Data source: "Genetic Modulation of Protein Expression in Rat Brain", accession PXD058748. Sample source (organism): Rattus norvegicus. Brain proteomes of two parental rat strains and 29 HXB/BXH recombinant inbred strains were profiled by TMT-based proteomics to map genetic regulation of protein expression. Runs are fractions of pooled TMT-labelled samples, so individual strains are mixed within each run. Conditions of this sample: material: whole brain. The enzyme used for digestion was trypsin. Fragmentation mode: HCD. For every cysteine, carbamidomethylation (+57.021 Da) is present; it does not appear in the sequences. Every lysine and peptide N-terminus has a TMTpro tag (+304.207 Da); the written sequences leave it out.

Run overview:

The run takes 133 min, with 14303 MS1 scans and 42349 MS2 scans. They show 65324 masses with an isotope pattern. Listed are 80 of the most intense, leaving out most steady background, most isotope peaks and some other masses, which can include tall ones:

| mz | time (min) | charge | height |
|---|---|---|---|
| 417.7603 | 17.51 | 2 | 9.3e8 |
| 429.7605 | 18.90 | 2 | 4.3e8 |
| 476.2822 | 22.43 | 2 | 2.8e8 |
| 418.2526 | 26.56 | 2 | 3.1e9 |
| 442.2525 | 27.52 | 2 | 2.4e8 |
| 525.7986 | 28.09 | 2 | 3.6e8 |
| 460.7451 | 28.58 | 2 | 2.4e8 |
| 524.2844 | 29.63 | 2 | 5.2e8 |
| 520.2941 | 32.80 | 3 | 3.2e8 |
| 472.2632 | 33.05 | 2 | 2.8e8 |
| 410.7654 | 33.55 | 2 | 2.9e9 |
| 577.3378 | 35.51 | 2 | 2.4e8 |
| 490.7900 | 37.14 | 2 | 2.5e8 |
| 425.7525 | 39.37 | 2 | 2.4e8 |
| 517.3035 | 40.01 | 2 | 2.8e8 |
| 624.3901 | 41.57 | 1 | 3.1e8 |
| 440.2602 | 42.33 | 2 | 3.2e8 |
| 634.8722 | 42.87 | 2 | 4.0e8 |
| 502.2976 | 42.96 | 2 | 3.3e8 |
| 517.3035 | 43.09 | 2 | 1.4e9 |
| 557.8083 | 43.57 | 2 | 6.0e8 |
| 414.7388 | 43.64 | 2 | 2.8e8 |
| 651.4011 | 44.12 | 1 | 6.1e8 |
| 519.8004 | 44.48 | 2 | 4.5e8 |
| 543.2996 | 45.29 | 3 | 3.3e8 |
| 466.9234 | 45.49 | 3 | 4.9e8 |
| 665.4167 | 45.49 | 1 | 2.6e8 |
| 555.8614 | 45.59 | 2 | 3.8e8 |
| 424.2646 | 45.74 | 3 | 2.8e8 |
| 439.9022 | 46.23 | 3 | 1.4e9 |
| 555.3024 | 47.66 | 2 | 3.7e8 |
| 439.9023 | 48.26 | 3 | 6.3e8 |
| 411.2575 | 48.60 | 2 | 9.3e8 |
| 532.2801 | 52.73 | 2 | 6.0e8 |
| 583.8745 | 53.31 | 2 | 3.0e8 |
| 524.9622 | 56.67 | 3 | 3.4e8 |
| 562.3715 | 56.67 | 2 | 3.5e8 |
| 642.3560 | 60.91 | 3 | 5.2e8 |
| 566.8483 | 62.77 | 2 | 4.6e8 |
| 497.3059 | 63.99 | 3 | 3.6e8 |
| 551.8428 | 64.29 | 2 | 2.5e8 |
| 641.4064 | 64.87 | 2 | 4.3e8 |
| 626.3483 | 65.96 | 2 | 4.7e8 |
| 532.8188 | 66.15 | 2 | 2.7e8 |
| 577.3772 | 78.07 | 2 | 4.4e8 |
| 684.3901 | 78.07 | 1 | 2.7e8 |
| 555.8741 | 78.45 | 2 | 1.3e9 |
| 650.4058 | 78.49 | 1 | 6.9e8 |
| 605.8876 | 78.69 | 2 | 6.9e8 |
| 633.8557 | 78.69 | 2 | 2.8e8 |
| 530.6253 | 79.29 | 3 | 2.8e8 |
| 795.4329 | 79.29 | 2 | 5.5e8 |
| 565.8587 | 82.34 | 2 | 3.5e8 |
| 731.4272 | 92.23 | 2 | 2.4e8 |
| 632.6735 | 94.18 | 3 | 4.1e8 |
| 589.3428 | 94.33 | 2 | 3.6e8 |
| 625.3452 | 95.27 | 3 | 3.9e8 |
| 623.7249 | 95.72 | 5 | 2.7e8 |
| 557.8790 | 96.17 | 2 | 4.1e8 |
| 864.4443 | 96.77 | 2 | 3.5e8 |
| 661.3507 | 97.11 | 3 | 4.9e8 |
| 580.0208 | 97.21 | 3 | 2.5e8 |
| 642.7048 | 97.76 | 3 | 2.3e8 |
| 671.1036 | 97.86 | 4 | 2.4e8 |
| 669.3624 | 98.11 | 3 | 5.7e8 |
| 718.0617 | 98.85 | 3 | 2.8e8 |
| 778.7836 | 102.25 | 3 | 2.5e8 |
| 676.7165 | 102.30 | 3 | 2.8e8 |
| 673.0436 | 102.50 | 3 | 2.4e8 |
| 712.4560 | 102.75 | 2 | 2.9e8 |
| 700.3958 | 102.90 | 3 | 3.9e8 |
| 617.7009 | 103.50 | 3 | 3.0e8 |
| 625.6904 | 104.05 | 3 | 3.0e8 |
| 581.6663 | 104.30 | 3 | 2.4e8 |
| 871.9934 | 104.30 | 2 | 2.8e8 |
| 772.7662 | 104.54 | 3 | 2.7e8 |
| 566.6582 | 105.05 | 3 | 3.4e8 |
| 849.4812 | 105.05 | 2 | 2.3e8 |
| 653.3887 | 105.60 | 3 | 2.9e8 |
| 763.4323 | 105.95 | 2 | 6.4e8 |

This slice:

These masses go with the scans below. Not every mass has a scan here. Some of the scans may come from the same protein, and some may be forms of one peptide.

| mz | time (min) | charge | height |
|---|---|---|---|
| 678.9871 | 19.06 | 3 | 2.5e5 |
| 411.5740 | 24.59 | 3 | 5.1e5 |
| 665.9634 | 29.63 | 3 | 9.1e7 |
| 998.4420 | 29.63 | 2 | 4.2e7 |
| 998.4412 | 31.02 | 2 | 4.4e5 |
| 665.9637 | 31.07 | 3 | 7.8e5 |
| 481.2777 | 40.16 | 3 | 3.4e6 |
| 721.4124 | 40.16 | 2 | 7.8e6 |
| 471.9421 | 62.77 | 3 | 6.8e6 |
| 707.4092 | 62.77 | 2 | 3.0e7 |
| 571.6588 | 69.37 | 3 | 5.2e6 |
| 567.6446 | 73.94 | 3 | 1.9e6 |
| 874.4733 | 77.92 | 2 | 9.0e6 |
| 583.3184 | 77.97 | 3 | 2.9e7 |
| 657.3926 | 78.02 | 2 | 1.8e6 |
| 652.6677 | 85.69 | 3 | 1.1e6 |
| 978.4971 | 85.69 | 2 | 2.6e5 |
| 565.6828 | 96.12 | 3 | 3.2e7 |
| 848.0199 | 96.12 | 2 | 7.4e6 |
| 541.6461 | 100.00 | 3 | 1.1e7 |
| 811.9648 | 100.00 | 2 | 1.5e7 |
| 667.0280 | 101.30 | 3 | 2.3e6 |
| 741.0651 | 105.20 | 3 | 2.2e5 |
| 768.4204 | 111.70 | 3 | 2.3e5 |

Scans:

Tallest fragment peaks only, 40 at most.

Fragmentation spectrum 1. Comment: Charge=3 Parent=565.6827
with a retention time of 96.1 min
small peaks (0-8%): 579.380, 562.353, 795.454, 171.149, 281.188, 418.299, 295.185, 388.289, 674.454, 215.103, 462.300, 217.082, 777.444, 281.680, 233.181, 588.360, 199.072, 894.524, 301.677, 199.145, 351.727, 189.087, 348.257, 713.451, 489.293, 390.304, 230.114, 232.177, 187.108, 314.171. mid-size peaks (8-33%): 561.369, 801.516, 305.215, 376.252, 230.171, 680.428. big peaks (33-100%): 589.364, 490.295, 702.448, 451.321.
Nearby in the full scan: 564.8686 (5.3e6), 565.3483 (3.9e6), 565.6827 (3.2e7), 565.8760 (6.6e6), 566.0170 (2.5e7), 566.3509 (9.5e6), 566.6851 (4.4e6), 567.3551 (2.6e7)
Identified fragments:
mz,ion
451.321,y1 +K
579.380,y2 +Q
680.428,y3 +T
795.454,y4 +D
894.524,y5 +V
376.252,b1 +A
490.295,b2 +N
589.364,b3 +V
702.448,b4 +I
801.516,b5 +V
562.353,y2-NH3
281.680,y2-NH3++
777.444,y4-H2O
348.257,a1
462.300,a2
561.369,a3
674.454,a4
171.149,internal VV-CO
187.108,internal VD-CO
189.087,internal DT-CO
199.072,internal DT-H2O
199.145,internal VV
215.103,internal VD
217.082,internal DT
230.114,internal TQ
314.171,internal VVD
305.215,intact tag
Proposed sequence: ANVIVVDTQK
Certainty: 99%
From: Long-chain-fatty-acid--CoA ligase ACSBG1 (Acsbg1, Q924N5)

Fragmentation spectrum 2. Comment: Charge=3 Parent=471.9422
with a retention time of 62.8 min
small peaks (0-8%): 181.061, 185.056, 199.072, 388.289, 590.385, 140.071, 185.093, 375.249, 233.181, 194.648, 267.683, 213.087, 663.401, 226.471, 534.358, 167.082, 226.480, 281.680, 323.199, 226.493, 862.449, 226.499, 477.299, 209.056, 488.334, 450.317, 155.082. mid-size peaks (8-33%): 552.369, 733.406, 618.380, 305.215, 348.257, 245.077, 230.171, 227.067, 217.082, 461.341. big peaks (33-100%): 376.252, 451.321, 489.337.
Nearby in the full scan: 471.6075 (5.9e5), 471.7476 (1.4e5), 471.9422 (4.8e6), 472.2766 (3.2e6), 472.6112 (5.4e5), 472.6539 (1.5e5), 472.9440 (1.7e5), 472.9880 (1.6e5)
Identified fragments:
mz,ion
451.321,y1 +K
552.369,y2 +T
376.252,b1 +A
489.337,b2 +L
618.380,b3 +E
733.406,b4 +D
862.449,b5 +E
534.358,y2-H2O
267.683,y2-H2O++
663.401,y3-H2O
348.257,a1
461.341,a2
590.385,a3
217.082,internal ED-CO
227.067,internal ED-H2O
245.077,internal ED
305.215,intact tag
Proposed sequence: ALEDETK
Certainty: 99%
From: Myosin-10 (Myh10, Q9JLT0)

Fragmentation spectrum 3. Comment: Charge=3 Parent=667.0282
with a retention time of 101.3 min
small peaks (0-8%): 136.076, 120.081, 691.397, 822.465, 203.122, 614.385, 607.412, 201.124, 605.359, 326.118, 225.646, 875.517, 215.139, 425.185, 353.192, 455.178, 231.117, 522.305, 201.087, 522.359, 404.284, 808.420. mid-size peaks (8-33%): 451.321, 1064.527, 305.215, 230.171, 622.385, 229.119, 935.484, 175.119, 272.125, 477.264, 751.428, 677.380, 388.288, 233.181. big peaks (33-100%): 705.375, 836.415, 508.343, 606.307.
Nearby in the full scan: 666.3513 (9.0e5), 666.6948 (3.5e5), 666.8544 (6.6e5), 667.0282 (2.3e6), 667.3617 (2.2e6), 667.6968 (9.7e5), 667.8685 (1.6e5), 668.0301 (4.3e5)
Identified fragments:
mz,ion
451.321,y1 +K
508.343,y2 +G
622.385,y3 +N
751.428,y4 +E
822.465,y5 +A
477.264,b2 +GD
606.307,b3 +E
705.375,b4 +V
836.415,b5 +M
935.484,b6 +V
1064.527,b7 +E
605.359,y3-NH3
677.380,a4
808.420,a5
201.087,internal AE
201.124,internal EV-CO
203.122,internal VM-CO
229.119,internal EV
231.117,internal VM
305.215,intact tag
Proposed sequence: GDEVMVELAENGK
Certainty: 99%
From: Myosin-10 (Myh10, Q9JLT0)

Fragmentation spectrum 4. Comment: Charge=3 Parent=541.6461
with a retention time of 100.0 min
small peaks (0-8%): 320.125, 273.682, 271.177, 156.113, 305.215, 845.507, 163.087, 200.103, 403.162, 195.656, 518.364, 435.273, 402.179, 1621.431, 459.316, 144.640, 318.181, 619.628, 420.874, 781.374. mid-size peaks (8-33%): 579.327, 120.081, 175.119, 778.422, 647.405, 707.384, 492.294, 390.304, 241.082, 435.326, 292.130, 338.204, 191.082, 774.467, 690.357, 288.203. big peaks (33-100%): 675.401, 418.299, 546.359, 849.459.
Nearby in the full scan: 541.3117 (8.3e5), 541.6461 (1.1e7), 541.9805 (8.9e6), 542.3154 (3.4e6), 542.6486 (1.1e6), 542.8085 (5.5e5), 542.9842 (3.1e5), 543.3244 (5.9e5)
Identified fragments:
mz,ion
175.119,y1 +R
288.203,y2 +I
435.273,y3 +F
492.294,y4 +G
579.327,y5 +S
707.384,y6 +Q
778.422,y7 +A
849.459,y8 +A
418.299,b1 +I
546.359,b2 +Q
675.401,b3 +E
774.467,b4 +V
845.507,b5 +A
271.177,y2-NH3
690.357,y6-NH3
390.304,a1
518.364,a2
647.405,a3
200.103,internal AQ
292.130,internal SGF
318.181,internal GFI
120.081,imm F
305.215,intact tag
Proposed sequence: IQEVAAQSGFIR
Certainty: 99%
From: Long-chain-fatty-acid--CoA ligase ACSBG1 (Acsbg1, Q924N5)

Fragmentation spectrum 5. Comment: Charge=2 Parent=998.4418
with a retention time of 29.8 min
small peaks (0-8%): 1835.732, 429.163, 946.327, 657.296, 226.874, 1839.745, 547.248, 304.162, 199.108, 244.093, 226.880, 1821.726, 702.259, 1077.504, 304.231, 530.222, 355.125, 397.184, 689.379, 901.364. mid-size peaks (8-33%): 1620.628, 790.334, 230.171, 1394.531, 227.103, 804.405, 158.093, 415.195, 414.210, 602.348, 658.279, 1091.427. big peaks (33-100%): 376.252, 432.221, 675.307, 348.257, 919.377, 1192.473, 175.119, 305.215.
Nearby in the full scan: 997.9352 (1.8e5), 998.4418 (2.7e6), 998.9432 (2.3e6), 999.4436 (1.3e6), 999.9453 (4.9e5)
Identified fragments:
mz,ion
175.119,y1 +R
304.162,y2 +E
432.221,y3 +Q
547.248,y4 +D
675.307,y5 +Q
790.334,y6 +D
919.377,y7 +E
1091.427,y9 +GD
1192.473,y10 +T
1394.531,y12 +SD
1620.628,y14 +PE
376.252,b1 +A
602.348,b3 +PE
689.379,b4 +S
804.405,b5 +D
1077.504,b8 +TGD
158.093,y1-NH3
414.210,y3-H2O
415.195,y3-NH3
530.222,y4-NH3
657.296,y5-H2O
658.279,y5-NH3
901.364,y7-H2O
348.257,a1
199.108,internal PE-CO
227.103,internal PE
244.093,internal DQ
429.163,internal PESD
305.215,intact tag
Proposed sequence: APESDTGDEDQDQER
Certainty: 99%
From: Band 4.1-like protein 1 (Epb41l1, Q9WTP0)

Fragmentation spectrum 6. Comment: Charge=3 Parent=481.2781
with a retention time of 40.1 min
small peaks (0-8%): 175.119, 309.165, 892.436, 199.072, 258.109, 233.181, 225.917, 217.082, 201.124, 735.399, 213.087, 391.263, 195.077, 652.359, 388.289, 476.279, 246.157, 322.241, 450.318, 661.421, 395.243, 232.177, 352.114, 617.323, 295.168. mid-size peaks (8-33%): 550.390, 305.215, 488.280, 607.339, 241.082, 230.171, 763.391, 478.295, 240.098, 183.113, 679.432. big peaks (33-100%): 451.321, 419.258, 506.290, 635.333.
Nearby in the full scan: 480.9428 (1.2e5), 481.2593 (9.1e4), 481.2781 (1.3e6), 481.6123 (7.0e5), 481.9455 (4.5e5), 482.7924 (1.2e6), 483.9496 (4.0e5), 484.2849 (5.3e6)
Identified fragments:
mz,ion
451.321,y1 +K
550.390,y2 +V
679.432,y3 +E
419.258,b1 +N
506.290,b2 +S
635.333,b3 +E
763.391,b4 +Q
892.436,b5 +E
661.421,y3-H2O
395.243,y4-H2O++
488.280,b2-H2O
617.323,b3-H2O
391.263,a1
478.295,a2
607.339,a3
735.399,a4
199.072,internal SE-H2O
217.082,internal SE
240.098,internal EQ-H2O
258.109,internal EQ
305.215,intact tag
Proposed sequence: NSEQEVK
Certainty: 99%
From: Ral GTPase-activating protein subunit beta (Ralgapb, P86410)

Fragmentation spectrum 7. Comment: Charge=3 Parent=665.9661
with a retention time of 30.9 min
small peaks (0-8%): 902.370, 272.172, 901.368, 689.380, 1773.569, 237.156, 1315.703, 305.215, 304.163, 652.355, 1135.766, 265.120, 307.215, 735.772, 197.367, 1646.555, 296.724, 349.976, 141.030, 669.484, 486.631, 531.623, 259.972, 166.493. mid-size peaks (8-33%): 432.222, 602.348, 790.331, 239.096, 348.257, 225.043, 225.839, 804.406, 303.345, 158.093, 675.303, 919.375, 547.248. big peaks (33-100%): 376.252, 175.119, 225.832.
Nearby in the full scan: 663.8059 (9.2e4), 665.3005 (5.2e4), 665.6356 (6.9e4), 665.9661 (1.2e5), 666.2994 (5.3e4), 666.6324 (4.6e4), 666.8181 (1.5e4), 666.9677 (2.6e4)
The same neutral mass as scan 5, in a different charge state. The peaks in common include that scan's b5, y1, y2, y3, y4, y5, y6 and y7.
Identified fragments:
mz,ion
175.119,y1 +R
304.163,y2 +E
432.222,y3 +Q
547.248,y4 +D
675.303,y5 +Q
790.331,y6 +D
919.375,y7 +E
376.252,b1 +A
602.348,b3 +PE
689.380,b4 +S
804.406,b5 +D
158.093,y1-NH3
265.120,y4-H2O++
901.368,y7-H2O
348.257,a1
305.215,intact tag
Proposed sequence: APESDTGDEDQDQER
Certainty: 99%
From: Band 4.1-like protein 1 (Epb41l1, Q9WTP0)

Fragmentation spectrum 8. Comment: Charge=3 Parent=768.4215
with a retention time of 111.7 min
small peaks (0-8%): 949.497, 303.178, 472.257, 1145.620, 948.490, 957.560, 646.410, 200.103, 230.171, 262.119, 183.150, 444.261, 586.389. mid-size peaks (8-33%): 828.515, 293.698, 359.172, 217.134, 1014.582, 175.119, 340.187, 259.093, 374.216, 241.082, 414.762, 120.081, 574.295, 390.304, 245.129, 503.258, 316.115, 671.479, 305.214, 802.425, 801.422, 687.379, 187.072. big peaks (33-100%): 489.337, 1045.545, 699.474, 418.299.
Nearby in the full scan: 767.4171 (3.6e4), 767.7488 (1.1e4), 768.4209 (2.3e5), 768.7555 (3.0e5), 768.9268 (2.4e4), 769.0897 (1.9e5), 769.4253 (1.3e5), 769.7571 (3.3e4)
Identified fragments:
mz,ion
175.119,y1 +R
303.178,y2 +Q
374.216,y3 +A
503.258,y4 +E
574.295,y5 +A
687.379,y6 +L
801.422,y7 +N
948.490,y8 +F
1045.545,y9 +P
418.299,b1 +I
489.337,b2 +A
586.389,b3 +P
699.474,b4 +L
828.515,b5 +E
957.560,b6 +E
1014.582,b7 +G
1145.620,b8 +M
390.304,a1
671.479,a4
187.072,internal EG
200.103,internal AQ
217.134,internal PF-CO
241.082,internal EE-H2O
245.129,internal PF
259.093,internal EE
262.119,internal FN
316.115,internal EEG
340.187,internal PLE
359.172,internal PFN
472.257,internal LPFN
120.081,imm F
305.214,intact tag
802.425,y7 iso1
Proposed sequence: IAPLEEGMLPFNLAEAQR
Certainty: 99%
From: Electrogenic aspartate/glutamate antiporter SLC25A13, mitochondrial (Slc25a13, F1LZW6)

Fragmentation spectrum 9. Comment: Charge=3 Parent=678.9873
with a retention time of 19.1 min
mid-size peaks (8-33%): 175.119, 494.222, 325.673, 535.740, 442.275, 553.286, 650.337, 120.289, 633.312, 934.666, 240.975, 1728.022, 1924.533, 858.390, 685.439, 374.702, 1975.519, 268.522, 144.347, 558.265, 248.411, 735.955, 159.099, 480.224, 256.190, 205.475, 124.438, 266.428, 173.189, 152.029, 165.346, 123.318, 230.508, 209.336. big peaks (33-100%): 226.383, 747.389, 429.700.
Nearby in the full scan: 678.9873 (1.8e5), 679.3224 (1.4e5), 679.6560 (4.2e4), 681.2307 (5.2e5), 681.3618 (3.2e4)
Identified fragments:
mz,ion
175.119,y1 +R
553.286,y5
650.337,y6 +P
325.673,y6++
747.389,y7 +P
442.275,b1 +H
858.390,b5
429.700,b5++
494.222,b6++ +E
633.312,y6-NH3
535.740,b7-H2O++
Proposed sequence: HEDGDETAEPPPSGHR
Certainty: 90%
From: Formin homology 2 domain containing 3 (Fhod3, F1LRX2)

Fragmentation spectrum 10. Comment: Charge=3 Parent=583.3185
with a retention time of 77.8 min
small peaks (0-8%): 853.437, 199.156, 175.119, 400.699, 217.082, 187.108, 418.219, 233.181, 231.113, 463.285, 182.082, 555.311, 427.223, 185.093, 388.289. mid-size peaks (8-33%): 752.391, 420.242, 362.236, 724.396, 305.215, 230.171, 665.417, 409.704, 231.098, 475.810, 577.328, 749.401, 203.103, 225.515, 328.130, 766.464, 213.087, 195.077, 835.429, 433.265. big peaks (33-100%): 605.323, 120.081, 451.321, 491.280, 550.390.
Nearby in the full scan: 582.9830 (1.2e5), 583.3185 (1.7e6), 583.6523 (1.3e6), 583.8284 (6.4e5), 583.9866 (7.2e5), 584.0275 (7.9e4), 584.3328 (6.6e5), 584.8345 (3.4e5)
Identified fragments:
mz,ion
451.321,y1 +K
550.390,y2 +V
665.417,y3 +D
766.464,y4 +T
362.236,b1 +G
491.280,b2 +E
605.323,b3 +N
752.391,b4 +F
853.437,b5 +T
835.429,b5-H2O
463.285,a2
577.328,a3
724.396,a4
203.103,internal TE-CO
213.087,internal TE-H2O
217.082,internal TD
231.098,internal TE
120.081,imm F
305.215,intact tag
Proposed sequence: GENFTETDVK
Certainty: 99%
From: Major prion protein (Prnp, P13852)

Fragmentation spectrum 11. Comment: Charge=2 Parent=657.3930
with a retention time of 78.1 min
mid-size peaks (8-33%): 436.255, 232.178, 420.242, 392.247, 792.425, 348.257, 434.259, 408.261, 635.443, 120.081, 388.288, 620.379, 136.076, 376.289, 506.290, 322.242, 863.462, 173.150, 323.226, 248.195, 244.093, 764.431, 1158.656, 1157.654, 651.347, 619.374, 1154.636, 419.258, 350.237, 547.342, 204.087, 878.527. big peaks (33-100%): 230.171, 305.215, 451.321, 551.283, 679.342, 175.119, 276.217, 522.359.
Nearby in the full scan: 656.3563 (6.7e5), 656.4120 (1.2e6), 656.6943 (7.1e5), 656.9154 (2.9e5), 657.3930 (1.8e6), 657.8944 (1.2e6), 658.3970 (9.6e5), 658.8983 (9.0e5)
Identified fragments:
mz,ion
451.321,y1 +K
522.359,y2 +A
635.443,y3 +L
878.527,y6 +DGA
436.255,b1 +M
551.283,b2 +D
679.342,b4 +GA
792.425,b5 +L
863.462,b6 +A
408.261,a1
651.347,a4
764.431,a5
244.093,internal DGA
305.215,intact tag
Proposed sequence: MDGALAK
Certainty: 95%
From: RCG60691 (rCG_60691, A6JJM0)

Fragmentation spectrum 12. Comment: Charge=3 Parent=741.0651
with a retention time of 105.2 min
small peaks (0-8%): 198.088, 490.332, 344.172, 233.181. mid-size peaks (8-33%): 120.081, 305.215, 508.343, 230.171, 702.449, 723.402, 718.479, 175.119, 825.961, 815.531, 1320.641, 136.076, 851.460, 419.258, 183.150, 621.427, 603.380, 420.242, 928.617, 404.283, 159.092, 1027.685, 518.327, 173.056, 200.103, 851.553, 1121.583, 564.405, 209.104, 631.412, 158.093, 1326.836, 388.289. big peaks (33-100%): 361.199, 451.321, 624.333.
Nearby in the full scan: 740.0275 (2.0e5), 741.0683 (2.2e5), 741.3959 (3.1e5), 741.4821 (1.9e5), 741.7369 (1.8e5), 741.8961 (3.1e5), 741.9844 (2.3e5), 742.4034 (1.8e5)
Identified fragments:
mz,ion
451.321,y1 +K
508.343,y2 +G
621.427,y3 +I
718.479,y4 +P
420.242,b1 +D
624.333,b3 +GF
723.402,b4 +V
851.460,b5 +Q
490.332,y2-H2O
120.081,imm F
305.215,intact tag
Proposed sequence: DGFVQSEGTMFPIGK
Certainty: 99%
From: Complement component C7 (C7, A0ABK0M8W6)

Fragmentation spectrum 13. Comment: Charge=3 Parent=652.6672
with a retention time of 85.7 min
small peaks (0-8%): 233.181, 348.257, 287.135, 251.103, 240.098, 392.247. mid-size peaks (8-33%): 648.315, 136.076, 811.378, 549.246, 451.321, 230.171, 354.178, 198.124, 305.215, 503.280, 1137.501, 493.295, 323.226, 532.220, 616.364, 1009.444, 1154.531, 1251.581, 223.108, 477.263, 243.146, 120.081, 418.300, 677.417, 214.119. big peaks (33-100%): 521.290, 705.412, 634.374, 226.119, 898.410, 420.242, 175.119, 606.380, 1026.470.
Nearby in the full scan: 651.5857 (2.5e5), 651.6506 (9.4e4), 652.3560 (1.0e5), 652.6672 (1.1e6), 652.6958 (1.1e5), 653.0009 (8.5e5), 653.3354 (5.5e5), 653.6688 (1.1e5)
Identified fragments:
mz,ion
175.119,y1 +R
549.246,y4 +NME
648.315,y5 +V
811.378,y6 +Y
898.410,y7 +S
1026.470,y8 +Q
1154.531,y9 +Q
1251.581,y10 +P
420.242,b1 +D
521.290,b2 +T
634.374,b3 +I
705.412,b4 +A
287.135,y2-NH3
532.220,y4-NH3
1009.444,y8-NH3
1137.501,y9-NH3
503.280,b2-H2O
616.364,b3-H2O
392.247,a1
493.295,a2
606.380,a3
677.417,a4
198.124,internal PQ-CO
214.119,internal VN
223.108,internal SY-CO
226.119,internal PQ
251.103,internal SY
354.178,internal PQQ
136.076,imm Y
305.215,intact tag
Proposed sequence: DTIAPQQSYVNMER
Certainty: 99%
From: Protein associated with LIN7 2, MAGUK p55 family member (Pals2, A0A0G2K4N7)

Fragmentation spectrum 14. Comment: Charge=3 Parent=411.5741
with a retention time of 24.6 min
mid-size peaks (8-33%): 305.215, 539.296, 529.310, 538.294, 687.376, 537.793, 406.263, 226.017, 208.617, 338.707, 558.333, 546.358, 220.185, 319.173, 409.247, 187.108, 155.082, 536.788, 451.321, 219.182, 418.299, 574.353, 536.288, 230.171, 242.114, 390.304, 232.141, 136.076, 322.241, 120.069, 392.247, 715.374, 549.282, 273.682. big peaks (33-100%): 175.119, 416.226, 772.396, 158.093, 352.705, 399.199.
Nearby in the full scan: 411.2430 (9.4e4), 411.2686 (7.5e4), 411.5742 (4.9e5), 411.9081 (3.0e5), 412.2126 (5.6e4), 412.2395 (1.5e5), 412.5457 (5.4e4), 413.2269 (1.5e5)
Identified fragments:
mz,ion
175.119,y1 +R
319.173,y3 +GS
416.226,y4 +P
208.617,y4++
529.310,y5 +L
715.374,y7 +GE
772.396,y8 +G
352.705,b4++
409.247,b5++ +L
158.093,y1-NH3
399.199,y4-NH3
558.333,b3-NH3
687.376,b4-NH3
155.082,internal PG
242.114,internal PGS
305.215,intact tag
Proposed sequence: RGGELPGSR
Certainty: 99%
From: PHD finger protein 24 (Phf24, A0A8I6GMB9)

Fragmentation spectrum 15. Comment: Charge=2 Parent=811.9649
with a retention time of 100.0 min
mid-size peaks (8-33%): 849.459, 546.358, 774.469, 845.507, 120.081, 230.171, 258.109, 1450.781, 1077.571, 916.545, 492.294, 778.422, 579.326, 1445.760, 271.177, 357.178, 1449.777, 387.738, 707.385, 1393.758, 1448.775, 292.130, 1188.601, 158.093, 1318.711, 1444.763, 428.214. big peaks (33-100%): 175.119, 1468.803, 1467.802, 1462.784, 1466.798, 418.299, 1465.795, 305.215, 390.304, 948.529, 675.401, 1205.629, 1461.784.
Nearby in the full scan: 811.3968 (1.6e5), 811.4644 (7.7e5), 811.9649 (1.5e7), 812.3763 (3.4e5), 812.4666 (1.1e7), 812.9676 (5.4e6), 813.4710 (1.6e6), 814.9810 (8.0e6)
The same neutral mass as scan 4, in a different charge state and at about the same time. The peaks in common include that scan's b4, b5, y1, y4, y5, y6, y7 and y8.
Identified fragments:
mz,ion
175.119,y1 +R
492.294,y4 +GFI
579.326,y5 +S
707.385,y6 +Q
778.422,y7 +A
849.459,y8 +A
948.529,y9 +V
1077.571,y10 +E
1205.629,y11 +Q
418.299,b1 +I
546.358,b2 +Q
675.401,b3 +E
774.469,b4 +V
845.507,b5 +A
916.545,b6 +A
158.093,y1-NH3
271.177,y2-NH3
1188.601,y11-NH3
390.304,a1
258.109,internal QE
292.130,internal SGF
357.178,internal QEV
428.214,internal QEVA
120.081,imm F
305.215,intact tag
Proposed sequence: IQEVAAQSGFIR
Certainty: 99%
From: Long-chain-fatty-acid--CoA ligase ACSBG1 (Acsbg1, Q924N5)

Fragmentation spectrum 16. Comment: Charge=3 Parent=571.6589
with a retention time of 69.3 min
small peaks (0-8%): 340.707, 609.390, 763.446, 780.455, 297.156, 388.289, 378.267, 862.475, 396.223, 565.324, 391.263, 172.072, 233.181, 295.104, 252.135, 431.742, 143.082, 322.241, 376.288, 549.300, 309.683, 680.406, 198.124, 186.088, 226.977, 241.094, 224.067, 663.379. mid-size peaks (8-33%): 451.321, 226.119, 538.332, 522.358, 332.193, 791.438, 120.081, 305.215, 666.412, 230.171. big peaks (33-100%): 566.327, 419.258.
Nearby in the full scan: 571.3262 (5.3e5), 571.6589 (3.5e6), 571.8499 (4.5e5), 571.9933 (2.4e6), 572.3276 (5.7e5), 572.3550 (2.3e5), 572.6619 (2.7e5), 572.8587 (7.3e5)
Identified fragments:
mz,ion
451.321,y1 +K
522.358,y2 +A
609.390,y3 +S
666.412,y4 +G
780.455,y5 +N
419.258,b1 +N
566.327,b2 +F
663.379,b3 +P
791.438,b4 +Q
862.475,b5 +A
565.324,y9-H2O++
549.300,b2-NH3
391.263,a1
538.332,a2
763.446,a4
143.082,internal AA
172.072,internal NG
186.088,internal AN
198.124,internal PQ-CO
226.119,internal PQ
297.156,internal PQA
120.081,imm F
305.215,intact tag
Proposed sequence: NFPQAANGSAK
Certainty: 99%
From: Acyl-protein thioesterase 2 (Lypla2, Q9QYL8)

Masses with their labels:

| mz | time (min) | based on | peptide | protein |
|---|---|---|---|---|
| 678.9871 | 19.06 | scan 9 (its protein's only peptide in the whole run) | HEDGDETAEPPPSGHR | Fhod3 (rests on one peptide) |
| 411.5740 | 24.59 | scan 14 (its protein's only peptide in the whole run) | RGGELPGSR | Phf24 (rests on one peptide) |
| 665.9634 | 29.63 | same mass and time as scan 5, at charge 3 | APESDTGDEDQDQER | Epb41l1 |
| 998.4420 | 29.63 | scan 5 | APESDTGDEDQDQER | Epb41l1 |
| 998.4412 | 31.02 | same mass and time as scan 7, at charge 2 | APESDTGDEDQDQER | Epb41l1 |
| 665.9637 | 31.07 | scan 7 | APESDTGDEDQDQER | Epb41l1 |
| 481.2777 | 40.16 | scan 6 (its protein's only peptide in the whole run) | NSEQEVK | Ralgapb (rests on one peptide) |
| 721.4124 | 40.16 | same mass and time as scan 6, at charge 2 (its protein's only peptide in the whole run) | NSEQEVK | Ralgapb (rests on one peptide) |
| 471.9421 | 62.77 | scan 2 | ALEDETK | Myh10 |
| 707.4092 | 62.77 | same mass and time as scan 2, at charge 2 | ALEDETK | Myh10 |
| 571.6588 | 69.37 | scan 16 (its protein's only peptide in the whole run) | NFPQAANGSAK | Lypla2 (rests on one peptide) |
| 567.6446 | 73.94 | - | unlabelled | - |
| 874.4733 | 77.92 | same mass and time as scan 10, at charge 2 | GENFTETDVK | Prnp |
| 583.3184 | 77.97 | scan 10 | GENFTETDVK | Prnp |
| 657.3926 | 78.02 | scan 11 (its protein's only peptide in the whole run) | MDGALAK | RCG60691 (A6JJM0) (rests on one peptide) |
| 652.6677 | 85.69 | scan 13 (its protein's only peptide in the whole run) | DTIAPQQSYVNMER | Pals2 (rests on one peptide) |
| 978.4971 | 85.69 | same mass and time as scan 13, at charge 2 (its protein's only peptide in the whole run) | DTIAPQQSYVNMER | Pals2 (rests on one peptide) |
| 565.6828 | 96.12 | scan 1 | ANVIVVDTQK | Acsbg1 |
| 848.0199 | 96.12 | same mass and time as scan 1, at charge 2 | ANVIVVDTQK | Acsbg1 |
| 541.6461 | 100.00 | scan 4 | IQEVAAQSGFIR | Acsbg1 |
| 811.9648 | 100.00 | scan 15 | IQEVAAQSGFIR | Acsbg1 |
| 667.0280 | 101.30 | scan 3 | GDEVMVELAENGK | Myh10 |
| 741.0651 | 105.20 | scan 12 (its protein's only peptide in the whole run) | DGFVQSEGTMFPIGK | Complement component C7 (A0ABK0M8W6) (rests on one peptide) |
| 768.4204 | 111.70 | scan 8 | IAPLEEGMLPFNLAEAQR | Slc25a13 |

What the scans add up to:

- Scans 1, 4 and 15: 2 peptides of Long-chain-fatty-acid--CoA ligase ACSBG1 (Acsbg1, Q924N5). These scans cover residues 202-211 and 383-394 of its 721 residues.
- Scans 2 and 3: 2 peptides of Myosin-10 (Myh10, Q9JLT0). These scans cover residues 55-67 and 1182-1188 of its 1976 residues.